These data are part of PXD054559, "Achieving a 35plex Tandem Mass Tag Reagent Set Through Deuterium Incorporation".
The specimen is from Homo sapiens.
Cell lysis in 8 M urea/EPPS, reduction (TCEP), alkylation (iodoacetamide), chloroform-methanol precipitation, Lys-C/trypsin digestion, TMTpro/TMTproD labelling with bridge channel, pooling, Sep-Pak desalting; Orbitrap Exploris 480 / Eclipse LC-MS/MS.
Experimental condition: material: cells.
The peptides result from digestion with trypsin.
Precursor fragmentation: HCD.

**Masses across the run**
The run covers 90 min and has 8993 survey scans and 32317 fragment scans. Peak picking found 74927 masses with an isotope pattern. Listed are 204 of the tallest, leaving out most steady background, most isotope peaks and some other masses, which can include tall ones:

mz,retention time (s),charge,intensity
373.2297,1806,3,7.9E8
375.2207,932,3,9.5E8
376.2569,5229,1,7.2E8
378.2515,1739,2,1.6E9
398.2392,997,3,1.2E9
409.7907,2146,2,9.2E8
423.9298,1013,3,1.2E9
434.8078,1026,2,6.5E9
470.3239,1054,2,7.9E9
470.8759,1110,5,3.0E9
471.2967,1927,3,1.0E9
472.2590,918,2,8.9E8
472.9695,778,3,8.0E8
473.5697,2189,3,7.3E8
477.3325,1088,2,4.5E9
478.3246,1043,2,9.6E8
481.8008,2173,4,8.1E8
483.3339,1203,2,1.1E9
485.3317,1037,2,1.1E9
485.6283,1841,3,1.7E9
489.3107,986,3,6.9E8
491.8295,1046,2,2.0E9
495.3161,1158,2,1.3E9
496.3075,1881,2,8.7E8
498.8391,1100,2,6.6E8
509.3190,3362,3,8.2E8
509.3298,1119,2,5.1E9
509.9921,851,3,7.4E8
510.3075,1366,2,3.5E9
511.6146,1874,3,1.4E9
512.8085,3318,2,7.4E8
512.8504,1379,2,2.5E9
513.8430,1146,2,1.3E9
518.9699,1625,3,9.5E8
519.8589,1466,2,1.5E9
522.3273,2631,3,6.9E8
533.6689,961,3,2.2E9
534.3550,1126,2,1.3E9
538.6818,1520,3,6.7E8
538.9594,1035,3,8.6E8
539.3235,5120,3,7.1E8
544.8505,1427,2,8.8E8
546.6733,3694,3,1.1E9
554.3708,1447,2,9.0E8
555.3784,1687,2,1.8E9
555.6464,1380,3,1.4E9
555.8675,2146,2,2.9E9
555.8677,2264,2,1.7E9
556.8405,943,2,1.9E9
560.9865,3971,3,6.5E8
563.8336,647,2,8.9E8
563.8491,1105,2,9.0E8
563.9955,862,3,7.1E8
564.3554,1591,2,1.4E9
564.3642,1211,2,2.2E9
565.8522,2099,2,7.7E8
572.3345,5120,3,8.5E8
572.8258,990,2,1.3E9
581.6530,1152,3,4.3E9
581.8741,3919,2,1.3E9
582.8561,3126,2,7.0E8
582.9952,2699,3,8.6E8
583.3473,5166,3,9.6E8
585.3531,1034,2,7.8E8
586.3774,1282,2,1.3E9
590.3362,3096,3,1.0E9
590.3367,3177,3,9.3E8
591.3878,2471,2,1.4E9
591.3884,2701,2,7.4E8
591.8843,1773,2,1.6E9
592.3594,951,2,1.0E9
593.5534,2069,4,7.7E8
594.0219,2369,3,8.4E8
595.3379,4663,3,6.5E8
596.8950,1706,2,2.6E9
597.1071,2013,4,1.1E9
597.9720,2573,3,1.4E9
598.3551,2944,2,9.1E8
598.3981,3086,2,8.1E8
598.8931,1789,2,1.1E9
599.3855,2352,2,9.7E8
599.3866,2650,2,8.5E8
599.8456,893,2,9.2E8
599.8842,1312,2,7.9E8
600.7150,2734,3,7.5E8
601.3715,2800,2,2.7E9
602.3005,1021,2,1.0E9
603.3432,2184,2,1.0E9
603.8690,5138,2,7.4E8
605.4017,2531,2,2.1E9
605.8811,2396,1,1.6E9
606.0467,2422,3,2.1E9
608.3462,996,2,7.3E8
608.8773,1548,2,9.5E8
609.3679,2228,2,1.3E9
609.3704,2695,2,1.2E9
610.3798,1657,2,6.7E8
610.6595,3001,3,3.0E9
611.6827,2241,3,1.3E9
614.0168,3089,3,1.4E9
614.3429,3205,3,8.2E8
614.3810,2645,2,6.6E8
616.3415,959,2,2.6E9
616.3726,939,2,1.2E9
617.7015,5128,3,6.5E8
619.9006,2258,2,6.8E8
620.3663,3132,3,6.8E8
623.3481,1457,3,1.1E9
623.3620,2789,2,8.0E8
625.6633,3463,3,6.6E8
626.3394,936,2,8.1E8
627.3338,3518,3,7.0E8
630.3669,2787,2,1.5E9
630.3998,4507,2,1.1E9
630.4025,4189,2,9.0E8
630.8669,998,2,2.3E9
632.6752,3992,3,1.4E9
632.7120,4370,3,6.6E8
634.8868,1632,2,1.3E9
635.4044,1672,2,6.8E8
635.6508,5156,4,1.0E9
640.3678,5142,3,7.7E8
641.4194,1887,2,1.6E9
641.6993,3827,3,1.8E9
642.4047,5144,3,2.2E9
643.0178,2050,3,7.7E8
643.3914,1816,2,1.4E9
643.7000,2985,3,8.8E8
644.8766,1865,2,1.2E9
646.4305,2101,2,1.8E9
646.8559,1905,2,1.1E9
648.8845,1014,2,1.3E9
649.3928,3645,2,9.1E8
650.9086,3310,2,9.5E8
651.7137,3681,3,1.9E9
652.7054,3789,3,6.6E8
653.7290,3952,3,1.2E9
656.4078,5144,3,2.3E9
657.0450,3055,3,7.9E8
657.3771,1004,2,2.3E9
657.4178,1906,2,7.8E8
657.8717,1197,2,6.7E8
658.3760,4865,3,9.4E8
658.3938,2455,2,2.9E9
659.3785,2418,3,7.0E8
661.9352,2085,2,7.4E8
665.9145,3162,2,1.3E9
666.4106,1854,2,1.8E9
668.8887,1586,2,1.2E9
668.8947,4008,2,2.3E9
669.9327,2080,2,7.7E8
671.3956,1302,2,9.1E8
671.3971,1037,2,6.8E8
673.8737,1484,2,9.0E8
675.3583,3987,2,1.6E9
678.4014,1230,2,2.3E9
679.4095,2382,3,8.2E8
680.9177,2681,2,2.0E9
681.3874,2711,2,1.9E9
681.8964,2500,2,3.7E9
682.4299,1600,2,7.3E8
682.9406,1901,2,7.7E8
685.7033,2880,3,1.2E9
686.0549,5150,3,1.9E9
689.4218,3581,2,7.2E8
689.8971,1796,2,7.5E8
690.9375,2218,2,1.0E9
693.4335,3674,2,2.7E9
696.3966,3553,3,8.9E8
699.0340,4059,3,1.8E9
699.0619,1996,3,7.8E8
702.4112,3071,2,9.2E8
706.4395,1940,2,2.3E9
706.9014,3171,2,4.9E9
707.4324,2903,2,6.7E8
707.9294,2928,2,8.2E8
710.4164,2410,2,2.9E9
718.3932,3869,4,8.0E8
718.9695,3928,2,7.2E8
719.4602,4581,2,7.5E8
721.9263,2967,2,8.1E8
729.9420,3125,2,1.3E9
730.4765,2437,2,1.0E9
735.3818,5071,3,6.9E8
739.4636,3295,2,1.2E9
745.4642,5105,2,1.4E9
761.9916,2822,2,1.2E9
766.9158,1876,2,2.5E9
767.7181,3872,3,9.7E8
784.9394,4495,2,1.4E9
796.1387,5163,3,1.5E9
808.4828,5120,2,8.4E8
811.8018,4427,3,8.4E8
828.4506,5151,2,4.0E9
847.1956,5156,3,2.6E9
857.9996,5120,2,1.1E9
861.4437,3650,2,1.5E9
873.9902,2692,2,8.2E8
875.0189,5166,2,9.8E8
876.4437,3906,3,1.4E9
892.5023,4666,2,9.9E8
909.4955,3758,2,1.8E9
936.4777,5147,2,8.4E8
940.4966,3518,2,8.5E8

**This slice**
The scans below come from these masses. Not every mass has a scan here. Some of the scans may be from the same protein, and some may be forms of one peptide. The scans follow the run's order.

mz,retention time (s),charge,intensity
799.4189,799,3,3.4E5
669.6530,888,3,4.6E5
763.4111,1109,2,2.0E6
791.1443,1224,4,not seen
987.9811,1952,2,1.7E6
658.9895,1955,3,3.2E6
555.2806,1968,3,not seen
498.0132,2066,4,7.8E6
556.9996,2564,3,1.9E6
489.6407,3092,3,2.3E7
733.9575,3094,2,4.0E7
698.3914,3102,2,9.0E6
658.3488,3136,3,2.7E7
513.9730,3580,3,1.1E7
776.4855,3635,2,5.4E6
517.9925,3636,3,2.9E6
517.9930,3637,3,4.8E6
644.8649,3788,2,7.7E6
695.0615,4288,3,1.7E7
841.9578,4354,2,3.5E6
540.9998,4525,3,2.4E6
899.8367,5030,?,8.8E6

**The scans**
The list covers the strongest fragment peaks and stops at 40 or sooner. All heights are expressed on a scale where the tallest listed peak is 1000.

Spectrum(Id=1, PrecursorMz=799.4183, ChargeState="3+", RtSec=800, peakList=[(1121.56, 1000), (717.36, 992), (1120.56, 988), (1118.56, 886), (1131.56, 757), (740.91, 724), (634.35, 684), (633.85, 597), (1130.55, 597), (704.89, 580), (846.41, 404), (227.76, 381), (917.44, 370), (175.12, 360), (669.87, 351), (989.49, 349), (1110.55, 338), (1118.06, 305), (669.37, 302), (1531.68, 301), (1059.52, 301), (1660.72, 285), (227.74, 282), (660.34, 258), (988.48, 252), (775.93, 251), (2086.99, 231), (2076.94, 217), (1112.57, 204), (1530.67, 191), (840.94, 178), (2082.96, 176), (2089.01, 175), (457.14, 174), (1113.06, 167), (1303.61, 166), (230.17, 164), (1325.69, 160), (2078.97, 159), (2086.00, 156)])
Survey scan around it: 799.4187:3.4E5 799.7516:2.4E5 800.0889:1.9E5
Match: [TMTpro]-K[TMTpro]EGGGGGDAAAAEGGAGAAASR
Match confidence: strong
Fragment assignments: 175.12 = y1 | 660.34 = y8 | 717.36 = y9 | 846.41 = y10 | 917.44 = y11 | 988.48 = y12 | 1059.52 = y13 | 1130.55 = y14 | 1530.67 = y20 | 633.85 = b8^2 | 669.37 = b9^2 | 704.89 = b10^2 | 775.93 = b12^2 | 634.35 = b8^2+i | 669.87 = b9^2+i | 1131.56 = y14+i | 1531.68 = y20+i

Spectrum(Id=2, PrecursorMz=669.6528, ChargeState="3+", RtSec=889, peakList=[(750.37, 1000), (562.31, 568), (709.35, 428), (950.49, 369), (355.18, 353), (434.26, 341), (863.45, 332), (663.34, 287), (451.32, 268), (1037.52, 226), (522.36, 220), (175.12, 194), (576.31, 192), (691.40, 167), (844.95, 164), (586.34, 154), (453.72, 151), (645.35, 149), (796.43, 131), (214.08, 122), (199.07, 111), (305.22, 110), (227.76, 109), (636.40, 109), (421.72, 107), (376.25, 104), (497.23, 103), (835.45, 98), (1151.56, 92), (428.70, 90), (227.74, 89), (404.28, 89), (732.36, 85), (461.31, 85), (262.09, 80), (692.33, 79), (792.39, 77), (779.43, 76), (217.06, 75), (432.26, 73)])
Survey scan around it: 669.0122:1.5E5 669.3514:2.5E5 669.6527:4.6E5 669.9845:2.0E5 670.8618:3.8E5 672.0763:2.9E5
Match: [TMTpro]-EQM[Oxidation]M[Oxidation]NSSISSGSGSLR
Match confidence: very strong
Fragment assignments: 175.12 = y1 | 432.26 = y4 | 576.31 = y6 | 663.34 = y7 | 750.37 = y8 | 863.45 = y9 | 950.49 = y10 | 1037.52 = y11 | 1151.56 = y12 | 434.26 = b1 | 562.31 = b2 | 709.35 = b3 | 732.36 = y8-H2O | 645.35 = b3-CH4SO | 692.33 = b3-NH3 | 262.09 = int M[Oxidation]N | 305.22 = tag ion

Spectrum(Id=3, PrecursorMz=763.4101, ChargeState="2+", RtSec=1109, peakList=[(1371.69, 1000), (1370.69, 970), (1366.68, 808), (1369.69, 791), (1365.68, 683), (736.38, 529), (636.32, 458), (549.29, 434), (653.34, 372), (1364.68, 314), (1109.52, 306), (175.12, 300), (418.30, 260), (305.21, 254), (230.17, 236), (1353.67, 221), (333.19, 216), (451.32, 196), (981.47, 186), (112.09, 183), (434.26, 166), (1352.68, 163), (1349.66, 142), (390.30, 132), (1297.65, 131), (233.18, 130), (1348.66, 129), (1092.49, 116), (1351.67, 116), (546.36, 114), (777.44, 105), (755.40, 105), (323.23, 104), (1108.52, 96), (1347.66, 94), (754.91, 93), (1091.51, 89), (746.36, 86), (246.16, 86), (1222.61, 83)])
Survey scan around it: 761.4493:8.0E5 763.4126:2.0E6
Match: [TMTpro]-LQGSSLSSESAR
Match confidence: strong
Fragment assignments: 175.12 = y1 | 246.16 = y2 | 333.19 = y3 | 1108.52 = y11 | 418.30 = b1 | 546.36 = b2 | 777.44 = b5 | 390.30 = a1 | 112.09 = immonium R-NH3 | 305.21 = tag ion

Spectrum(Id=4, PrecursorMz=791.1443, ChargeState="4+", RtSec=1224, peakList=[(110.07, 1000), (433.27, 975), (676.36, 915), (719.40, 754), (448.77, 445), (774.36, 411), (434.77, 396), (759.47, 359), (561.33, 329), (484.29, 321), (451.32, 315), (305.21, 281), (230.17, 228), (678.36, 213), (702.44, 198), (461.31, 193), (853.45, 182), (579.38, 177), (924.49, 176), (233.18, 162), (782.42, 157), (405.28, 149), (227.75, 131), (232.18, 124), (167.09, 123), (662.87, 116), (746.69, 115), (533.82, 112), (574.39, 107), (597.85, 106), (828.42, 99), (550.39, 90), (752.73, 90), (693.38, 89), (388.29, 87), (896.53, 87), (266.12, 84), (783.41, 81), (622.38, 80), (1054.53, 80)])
Match: unassigned

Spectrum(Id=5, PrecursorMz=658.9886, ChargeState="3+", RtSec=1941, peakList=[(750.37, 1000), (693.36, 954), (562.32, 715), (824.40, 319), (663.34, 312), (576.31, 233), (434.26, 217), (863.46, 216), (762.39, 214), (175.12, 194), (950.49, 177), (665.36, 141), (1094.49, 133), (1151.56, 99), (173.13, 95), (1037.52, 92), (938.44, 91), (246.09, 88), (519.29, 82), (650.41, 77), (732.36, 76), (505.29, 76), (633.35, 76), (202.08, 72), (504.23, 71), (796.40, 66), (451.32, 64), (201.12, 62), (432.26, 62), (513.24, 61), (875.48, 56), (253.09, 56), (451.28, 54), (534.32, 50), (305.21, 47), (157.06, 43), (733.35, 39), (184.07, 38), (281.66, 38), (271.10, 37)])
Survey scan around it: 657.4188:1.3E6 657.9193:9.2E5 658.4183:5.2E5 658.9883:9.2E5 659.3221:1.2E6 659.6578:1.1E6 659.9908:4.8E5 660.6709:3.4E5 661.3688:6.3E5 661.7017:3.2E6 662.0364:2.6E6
Relative to scan 2, the neutral mass is about 31.99 Da lighter. The peaks in common include scan 2's y4, y6, y7, y8, y9, y10, y11 and y12.
Match: [TMTpro]-EQMMNSSISSGSGSLR
Match confidence: very strong
Fragment assignments: 175.12 = y1 | 432.26 = y4 | 519.29 = y5 | 576.31 = y6 | 663.34 = y7 | 750.37 = y8 | 863.46 = y9 | 950.49 = y10 | 1037.52 = y11 | 1151.56 = y12 | 434.26 = b1 | 562.32 = b2 | 693.36 = b3 | 824.40 = b4 | 938.44 = b5 | 732.36 = y8-H2O | 733.35 = y8-NH3 | 1094.49 = b7-H2O | 534.32 = a2 | 665.36 = a3 | 796.40 = a4 | 173.13 = int SI-CO | 184.07 = int NS-H2O | 201.12 = int SI | 202.08 = int NS | 246.09 = int MN | 305.21 = tag ion

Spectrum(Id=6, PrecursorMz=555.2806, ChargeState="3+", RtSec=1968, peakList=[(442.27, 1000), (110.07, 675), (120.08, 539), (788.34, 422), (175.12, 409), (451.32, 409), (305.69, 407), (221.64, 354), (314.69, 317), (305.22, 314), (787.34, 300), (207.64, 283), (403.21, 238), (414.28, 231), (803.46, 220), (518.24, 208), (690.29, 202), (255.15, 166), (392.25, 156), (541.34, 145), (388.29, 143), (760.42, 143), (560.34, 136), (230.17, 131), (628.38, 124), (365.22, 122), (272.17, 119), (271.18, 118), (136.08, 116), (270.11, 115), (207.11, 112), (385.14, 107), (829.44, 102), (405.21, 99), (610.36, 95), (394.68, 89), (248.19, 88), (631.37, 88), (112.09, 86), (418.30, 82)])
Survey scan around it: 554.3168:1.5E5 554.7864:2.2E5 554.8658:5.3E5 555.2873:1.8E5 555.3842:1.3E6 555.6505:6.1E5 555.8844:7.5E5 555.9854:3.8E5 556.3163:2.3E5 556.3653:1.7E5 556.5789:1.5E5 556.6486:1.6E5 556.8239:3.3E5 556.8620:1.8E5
Match: [TMTpro]-HVSFTPGDDMPR selected as M+1
Match confidence: very strong
Fragment assignments: 175.12 = y1 | 272.17 = y2 | 403.21 = y3 | 518.24 = y4 | 690.29 = y6 | 787.34 = y7 | 442.27 = b1 | 221.64 = b1^2 | 541.34 = b2 | 271.18 = b2^2 | 628.38 = b3 | 314.69 = b3^2 | 255.15 = y2-NH3 | 610.36 = b3-H2O | 305.69 = b3-H2O^2 | 414.28 = a1 | 270.11 = int PGD | 385.14 = int PGDD | 110.07 = immonium H | 112.09 = immonium R-NH3 | 120.08 = immonium F | 305.22 = tag ion | 788.34 = y7+i

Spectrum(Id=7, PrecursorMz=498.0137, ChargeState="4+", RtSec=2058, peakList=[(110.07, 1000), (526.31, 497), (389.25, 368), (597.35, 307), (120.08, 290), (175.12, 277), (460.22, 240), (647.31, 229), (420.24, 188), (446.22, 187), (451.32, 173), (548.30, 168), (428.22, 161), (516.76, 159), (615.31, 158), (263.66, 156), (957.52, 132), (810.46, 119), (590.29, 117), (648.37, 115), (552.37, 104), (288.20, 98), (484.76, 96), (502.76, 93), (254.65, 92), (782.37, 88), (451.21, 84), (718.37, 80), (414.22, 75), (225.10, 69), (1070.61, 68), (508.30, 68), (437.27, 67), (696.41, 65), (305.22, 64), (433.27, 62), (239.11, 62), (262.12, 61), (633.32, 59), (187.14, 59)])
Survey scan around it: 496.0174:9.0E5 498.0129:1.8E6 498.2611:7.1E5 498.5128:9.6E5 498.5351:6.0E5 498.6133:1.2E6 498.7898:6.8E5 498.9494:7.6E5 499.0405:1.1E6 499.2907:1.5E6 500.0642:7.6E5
Match: [TMTpro]-DQM[Oxidation]SHLFNVAHTLR
Match confidence: very strong
Fragment assignments: 175.12 = y1 | 288.20 = y2 | 389.25 = y3 | 526.31 = y4 | 263.66 = y4^2 | 597.35 = y5 | 696.41 = y6 | 810.46 = y7 | 957.52 = y8 | 1070.61 = y9 | 420.24 = b1 | 548.30 = b2 | 782.37 = b4 | 460.22 = b5^2 | 516.76 = b6^2 | 590.29 = b7^2 | 647.31 = b8^2 | 508.30 = y4-H2O | 254.65 = y4-H2O^2 | 718.37 = b4-CH4SO | 451.21 = b5-H2O^2 | 225.10 = int SH | 239.11 = int HT | 262.12 = int FN | 110.07 = immonium H | 120.08 = immonium F | 305.22 = tag ion

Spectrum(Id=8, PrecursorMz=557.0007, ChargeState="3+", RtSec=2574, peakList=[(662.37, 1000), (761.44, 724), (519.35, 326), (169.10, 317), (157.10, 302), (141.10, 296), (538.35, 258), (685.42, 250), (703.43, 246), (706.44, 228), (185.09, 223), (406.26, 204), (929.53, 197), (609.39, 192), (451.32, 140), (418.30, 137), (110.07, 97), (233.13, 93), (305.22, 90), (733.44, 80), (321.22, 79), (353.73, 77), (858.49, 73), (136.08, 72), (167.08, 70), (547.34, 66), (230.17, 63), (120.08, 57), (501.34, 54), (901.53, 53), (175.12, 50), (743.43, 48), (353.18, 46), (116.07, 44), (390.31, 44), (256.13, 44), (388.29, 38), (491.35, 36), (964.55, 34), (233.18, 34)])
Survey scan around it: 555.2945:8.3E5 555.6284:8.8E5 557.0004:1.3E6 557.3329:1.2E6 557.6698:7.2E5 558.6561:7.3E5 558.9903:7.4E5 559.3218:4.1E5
Match: [TMTpro]-TIPSPYPASK[TMTpro]
Match confidence: very strong
Fragment assignments: 451.32 = y1 | 538.35 = y2 | 609.39 = y3 | 706.44 = y4 | 353.73 = y4^2 | 406.26 = b1 | 519.35 = b2 | 703.43 = b4 | 501.34 = b2-H2O | 685.42 = b4-H2O | 491.35 = a2 | 256.13 = int PAS | 136.08 = immonium Y | 305.22 = tag ion

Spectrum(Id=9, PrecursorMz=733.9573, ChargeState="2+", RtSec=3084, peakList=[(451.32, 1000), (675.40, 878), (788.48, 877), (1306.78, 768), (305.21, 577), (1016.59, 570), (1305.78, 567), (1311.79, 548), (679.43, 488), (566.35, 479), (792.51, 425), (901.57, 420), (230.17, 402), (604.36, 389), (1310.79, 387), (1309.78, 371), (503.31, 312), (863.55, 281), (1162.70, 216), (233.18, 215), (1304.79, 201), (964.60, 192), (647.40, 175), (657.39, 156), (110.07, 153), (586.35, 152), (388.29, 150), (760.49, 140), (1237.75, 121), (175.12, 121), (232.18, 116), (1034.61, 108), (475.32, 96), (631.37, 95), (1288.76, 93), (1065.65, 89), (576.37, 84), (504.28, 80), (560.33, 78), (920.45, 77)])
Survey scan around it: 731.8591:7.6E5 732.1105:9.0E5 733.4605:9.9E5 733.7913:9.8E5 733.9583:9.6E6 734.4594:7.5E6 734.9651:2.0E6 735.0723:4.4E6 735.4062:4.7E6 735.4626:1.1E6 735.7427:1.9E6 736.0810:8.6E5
Match: [TMTpro]-PTTALLDK[TMTpro]
Match confidence: strong
Fragment assignments: 451.32 = y1 | 566.35 = y2 | 679.43 = y3 | 792.51 = y4 | 863.55 = y5 | 964.60 = y6 | 1065.65 = y7 | 503.31 = b2 | 604.36 = b3 | 675.40 = b4 | 788.48 = b5 | 901.57 = b6 | 1016.59 = b7 | 586.35 = b3-H2O | 657.39 = b4-H2O | 475.32 = a2 | 576.37 = a3 | 647.40 = a4 | 760.49 = a5 | 305.21 = tag ion

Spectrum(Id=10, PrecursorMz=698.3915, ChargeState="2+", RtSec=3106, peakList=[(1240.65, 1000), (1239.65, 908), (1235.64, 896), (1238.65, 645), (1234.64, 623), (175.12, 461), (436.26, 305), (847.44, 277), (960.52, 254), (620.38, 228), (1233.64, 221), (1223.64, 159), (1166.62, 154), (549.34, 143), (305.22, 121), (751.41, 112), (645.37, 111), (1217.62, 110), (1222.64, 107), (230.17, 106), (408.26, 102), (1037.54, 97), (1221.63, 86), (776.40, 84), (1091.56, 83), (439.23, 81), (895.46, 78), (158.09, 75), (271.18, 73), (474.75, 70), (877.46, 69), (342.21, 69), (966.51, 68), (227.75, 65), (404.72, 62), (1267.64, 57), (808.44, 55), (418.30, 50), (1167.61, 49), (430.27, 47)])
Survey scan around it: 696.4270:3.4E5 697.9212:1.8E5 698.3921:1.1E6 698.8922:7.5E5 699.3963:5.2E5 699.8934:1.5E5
Match: [TMTpro]-MIAMGSAAALR
Match confidence: very strong
Fragment assignments: 175.12 = y1 | 430.27 = y4 | 645.37 = y7 | 776.40 = y8 | 847.44 = y9 | 960.52 = y10 | 436.26 = b1 | 549.34 = b2 | 620.38 = b3 | 751.41 = b4 | 808.44 = b5 | 895.46 = b6 | 966.51 = b7 | 1037.54 = b8 | 158.09 = y1-NH3 | 271.18 = y2-NH3 | 342.21 = y3-NH3 | 877.46 = b6-H2O | 408.26 = a1 | 305.22 = tag ion

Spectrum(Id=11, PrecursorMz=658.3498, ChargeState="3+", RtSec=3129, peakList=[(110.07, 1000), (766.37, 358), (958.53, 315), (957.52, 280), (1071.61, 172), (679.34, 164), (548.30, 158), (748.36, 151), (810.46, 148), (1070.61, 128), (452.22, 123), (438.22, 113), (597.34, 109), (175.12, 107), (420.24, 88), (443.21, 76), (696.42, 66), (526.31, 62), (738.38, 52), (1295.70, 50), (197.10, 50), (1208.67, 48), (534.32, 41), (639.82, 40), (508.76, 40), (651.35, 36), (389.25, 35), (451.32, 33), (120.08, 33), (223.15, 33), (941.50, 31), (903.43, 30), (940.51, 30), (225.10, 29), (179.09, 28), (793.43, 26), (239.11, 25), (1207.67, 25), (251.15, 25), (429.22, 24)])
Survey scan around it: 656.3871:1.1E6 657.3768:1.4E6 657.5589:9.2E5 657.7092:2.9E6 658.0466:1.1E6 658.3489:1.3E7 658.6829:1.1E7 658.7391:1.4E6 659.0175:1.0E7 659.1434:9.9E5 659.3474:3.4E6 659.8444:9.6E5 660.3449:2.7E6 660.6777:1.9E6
Against scan 7, this peptide measures about 16.00 Da lighter. Recurring here: that scan's y1, y3, y4, y5, y6, y7, y8 and y9. Shifted by that mass, divided by the ion's charge: that scan's b4 to 766.37, b5^2 to 452.22, b6^2 to 508.76.
Match: [TMTpro]-DQMSHLFNVAHTLR
Match confidence: very strong
Fragment assignments: 175.12 = y1 | 389.25 = y3 | 526.31 = y4 | 597.34 = y5 | 696.42 = y6 | 810.46 = y7 | 957.52 = y8 | 1070.61 = y9 | 1207.67 = y10 | 420.24 = b1 | 548.30 = b2 | 679.34 = b3 | 766.37 = b4 | 903.43 = b5 | 452.22 = b5^2 | 508.76 = b6^2 | 793.43 = y7-NH3 | 940.51 = y8-NH3 | 748.36 = b4-H2O | 443.21 = b5-H2O^2 | 651.35 = a3 | 738.38 = a4 | 197.10 = int SH-CO | 223.15 = int HL-CO | 225.10 = int SH | 239.11 = int HT | 251.15 = int HL | 110.07 = immonium H | 120.08 = immonium F | 941.50 = y8-NH3+i | 958.53 = y8+i

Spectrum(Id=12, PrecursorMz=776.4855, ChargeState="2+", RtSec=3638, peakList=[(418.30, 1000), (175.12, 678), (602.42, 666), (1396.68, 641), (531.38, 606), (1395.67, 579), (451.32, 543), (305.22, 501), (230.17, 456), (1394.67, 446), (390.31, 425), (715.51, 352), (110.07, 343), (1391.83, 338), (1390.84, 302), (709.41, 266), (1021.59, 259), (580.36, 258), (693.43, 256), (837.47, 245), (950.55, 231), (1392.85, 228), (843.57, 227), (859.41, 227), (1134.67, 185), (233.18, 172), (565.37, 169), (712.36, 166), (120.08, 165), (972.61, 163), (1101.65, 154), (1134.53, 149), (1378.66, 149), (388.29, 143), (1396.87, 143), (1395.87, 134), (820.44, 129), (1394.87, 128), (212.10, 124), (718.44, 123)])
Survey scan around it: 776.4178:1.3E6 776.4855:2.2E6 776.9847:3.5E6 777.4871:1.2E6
Match: [TMTpro]-LLALQEEK[TMTpro]
Match confidence: very strong
Fragment assignments: 451.32 = y1 | 580.36 = y2 | 709.41 = y3 | 837.47 = y4 | 950.55 = y5 | 1021.59 = y6 | 1134.67 = y7 | 418.30 = b1 | 531.38 = b2 | 602.42 = b3 | 715.51 = b4 | 843.57 = b5 | 972.61 = b6 | 1101.65 = b7 | 820.44 = y4-NH3 | 390.31 = a1 | 305.22 = tag ion

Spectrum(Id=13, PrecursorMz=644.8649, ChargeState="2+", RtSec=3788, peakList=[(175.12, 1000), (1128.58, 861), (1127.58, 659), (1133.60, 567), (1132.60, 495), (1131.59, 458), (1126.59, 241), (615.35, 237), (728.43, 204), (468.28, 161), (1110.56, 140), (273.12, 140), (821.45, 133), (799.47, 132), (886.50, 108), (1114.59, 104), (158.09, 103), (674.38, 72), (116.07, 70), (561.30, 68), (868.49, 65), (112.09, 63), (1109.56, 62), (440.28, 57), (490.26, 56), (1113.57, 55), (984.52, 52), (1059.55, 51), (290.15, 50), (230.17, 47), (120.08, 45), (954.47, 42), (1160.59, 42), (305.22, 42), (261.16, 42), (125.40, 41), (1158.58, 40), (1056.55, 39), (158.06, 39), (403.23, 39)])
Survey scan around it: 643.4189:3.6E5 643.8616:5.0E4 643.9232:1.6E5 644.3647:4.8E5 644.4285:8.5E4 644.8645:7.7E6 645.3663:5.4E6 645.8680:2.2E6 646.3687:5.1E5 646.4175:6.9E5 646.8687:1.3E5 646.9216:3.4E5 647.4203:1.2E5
Match: [TMTpro]-YFLASLDR
Match confidence: very strong
Fragment assignments: 175.12 = y1 | 290.15 = y2 | 403.23 = y3 | 490.26 = y4 | 561.30 = y5 | 674.38 = y6 | 821.45 = y7 | 468.28 = b1 | 615.35 = b2 | 728.43 = b3 | 799.47 = b4 | 886.50 = b5 | 158.09 = y1-NH3 | 273.12 = y2-NH3 | 868.49 = b5-H2O | 440.28 = a1 | 261.16 = int FL | 112.09 = immonium R-NH3 | 120.08 = immonium F | 305.22 = tag ion

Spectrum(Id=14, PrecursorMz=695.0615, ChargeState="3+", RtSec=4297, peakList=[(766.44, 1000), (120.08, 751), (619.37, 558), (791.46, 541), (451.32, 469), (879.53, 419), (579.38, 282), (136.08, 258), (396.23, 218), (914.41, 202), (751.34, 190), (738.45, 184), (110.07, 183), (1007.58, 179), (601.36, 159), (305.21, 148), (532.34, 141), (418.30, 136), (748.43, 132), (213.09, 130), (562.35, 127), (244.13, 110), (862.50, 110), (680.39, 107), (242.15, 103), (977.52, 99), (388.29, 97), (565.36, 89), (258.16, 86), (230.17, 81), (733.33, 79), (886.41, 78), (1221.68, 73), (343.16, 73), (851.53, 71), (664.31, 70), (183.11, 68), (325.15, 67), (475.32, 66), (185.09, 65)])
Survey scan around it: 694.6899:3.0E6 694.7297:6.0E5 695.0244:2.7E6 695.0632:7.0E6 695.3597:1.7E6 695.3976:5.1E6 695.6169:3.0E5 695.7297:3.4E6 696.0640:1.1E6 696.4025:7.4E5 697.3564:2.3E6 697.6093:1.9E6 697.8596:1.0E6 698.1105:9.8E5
Match: [TMTpro]-LNSFIQVDAPDQK[TMTpro]
Match confidence: very strong
Fragment assignments: 451.32 = y1 | 579.38 = y2 | 791.46 = y4 | 396.23 = y4^2 | 862.50 = y5 | 977.52 = y6 | 418.30 = b1 | 532.34 = b2 | 619.37 = b3 | 766.44 = b4 | 879.53 = b5 | 1007.58 = b6 | 1221.68 = b8 | 562.35 = y2-NH3 | 601.36 = b3-H2O | 748.43 = b4-H2O | 738.45 = a4 | 851.53 = a5 | 185.09 = int PD-CO | 213.09 = int PD | 242.15 = int IQ | 343.16 = int QVD | 120.08 = immonium F | 305.21 = tag ion
Another precursor seems to contribute: [TMTpro]-EDDSYLFDLDNK[TMTpro], 3+, precursor 694.69. Ions: 565.36 = y2 | 664.31 = b3 | 680.39 = y3 | 751.34 = b4 | 914.41 = b5

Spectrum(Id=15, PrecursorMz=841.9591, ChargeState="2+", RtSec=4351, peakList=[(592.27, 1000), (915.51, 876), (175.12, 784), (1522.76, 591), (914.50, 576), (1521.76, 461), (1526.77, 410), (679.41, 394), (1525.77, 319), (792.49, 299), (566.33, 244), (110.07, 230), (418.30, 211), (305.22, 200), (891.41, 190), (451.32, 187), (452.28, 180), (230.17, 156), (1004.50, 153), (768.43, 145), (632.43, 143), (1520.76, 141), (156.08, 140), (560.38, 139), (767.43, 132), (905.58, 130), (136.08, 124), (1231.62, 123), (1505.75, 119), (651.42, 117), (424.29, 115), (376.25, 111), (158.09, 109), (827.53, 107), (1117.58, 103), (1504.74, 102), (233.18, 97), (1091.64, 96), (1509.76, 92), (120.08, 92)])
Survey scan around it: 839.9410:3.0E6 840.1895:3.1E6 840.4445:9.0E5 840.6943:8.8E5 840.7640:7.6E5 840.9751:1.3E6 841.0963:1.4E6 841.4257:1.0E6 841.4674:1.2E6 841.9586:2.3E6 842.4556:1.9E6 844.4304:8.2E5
Match: [TMTpro]-FNLILADTNSDR
Match confidence: very strong
Fragment assignments: 175.12 = y1 | 592.27 = y5 | 891.41 = y8 | 1004.50 = y9 | 1117.58 = y10 | 1231.62 = y11 | 452.28 = b1 | 566.33 = b2 | 679.41 = b3 | 792.49 = b4 | 905.58 = b5 | 1091.64 = b7 | 158.09 = y1-NH3 | 424.29 = a1 | 651.42 = a3 | 120.08 = immonium F | 305.22 = tag ion

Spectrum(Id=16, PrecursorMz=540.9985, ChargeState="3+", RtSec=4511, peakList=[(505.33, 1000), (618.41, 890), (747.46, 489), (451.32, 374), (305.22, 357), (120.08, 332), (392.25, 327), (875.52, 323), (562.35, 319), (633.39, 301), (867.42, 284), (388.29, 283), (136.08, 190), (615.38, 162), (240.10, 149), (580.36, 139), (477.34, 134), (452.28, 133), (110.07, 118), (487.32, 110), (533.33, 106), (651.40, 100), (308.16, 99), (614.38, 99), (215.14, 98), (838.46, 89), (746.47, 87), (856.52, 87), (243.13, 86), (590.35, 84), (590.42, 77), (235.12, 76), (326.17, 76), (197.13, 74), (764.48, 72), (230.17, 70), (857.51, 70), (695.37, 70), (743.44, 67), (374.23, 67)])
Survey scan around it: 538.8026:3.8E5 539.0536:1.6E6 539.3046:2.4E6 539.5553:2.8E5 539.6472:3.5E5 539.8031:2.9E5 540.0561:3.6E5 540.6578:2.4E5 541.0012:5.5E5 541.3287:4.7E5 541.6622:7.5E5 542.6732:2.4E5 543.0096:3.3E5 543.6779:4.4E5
Match: unknown

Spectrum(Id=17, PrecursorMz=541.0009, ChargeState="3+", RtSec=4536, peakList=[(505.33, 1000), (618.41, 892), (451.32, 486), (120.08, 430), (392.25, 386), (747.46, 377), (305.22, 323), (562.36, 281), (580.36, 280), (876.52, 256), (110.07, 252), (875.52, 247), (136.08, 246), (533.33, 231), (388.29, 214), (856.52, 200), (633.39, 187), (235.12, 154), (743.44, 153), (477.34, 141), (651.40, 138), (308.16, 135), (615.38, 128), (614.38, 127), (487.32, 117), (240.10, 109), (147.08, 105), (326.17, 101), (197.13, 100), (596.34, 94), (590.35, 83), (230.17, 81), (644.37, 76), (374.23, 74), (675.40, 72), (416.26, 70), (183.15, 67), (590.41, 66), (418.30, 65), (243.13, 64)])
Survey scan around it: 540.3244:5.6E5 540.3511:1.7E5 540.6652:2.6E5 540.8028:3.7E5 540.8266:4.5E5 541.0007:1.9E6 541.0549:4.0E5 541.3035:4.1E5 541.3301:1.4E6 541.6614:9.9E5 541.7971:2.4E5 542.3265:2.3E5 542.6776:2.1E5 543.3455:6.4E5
Match: unidentified

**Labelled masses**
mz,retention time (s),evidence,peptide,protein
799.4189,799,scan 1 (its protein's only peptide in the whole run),[TMTpro]-K[TMTpro]EGGGGGDAAAAEGGAGAAASR,KSR1 (rests on one peptide)
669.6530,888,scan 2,[TMTpro]-EQM[Oxidation]M[Oxidation]NSSISSGSGSLR,DLG1
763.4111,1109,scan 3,[TMTpro]-LQGSSLSSESAR,APC
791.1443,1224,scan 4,unassigned,-
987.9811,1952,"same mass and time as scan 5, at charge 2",[TMTpro]-EQMMNSSISSGSGSLR,DLG1
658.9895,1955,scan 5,[TMTpro]-EQMMNSSISSGSGSLR,DLG1
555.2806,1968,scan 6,[TMTpro]-HVSFTPGDDMPR selected as M+1,APC
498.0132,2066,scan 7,[TMTpro]-DQM[Oxidation]SHLFNVAHTLR,CAD
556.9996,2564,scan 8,[TMTpro]-TIPSPYPASK[TMTpro],DCAF4
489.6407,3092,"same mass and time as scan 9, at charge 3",[TMTpro]-PTTALLDK[TMTpro],-
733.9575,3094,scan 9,[TMTpro]-PTTALLDK[TMTpro],-
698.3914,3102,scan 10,[TMTpro]-MIAMGSAAALR,APC (or a close relative)
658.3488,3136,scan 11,[TMTpro]-DQMSHLFNVAHTLR,CAD
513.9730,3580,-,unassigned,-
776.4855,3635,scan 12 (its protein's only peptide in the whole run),[TMTpro]-LLALQEEK[TMTpro],GPS2 (rests on one peptide)
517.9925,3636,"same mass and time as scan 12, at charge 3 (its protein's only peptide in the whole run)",[TMTpro]-LLALQEEK[TMTpro],GPS2 (rests on one peptide)
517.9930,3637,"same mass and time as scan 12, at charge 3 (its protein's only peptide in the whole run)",[TMTpro]-LLALQEEK[TMTpro],GPS2 (rests on one peptide)
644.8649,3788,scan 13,[TMTpro]-YFLASLDR,CTR9
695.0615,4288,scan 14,[TMTpro]-LNSFIQVDAPDQK[TMTpro],APC
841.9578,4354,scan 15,[TMTpro]-FNLILADTNSDR,DCAF4
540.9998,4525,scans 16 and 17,unassigned,-
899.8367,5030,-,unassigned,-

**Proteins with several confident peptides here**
- Scans 3, 6, 10 and 14: 4 peptides of Adenomatous polyposis coli protein (APC, P25054). These scans cover residues 717-727, 1337-1348, 1629-1640 and 2722-2734 of its 2843 residues. 1 of the peptides could also come from a close relative.
- Scans 8 and 15: 2 peptides of DDB1- and CUL4-associated factor 4 (DCAF4, Q8WV16). These scans cover residues 174-185 and 451-460 of its 495 residues.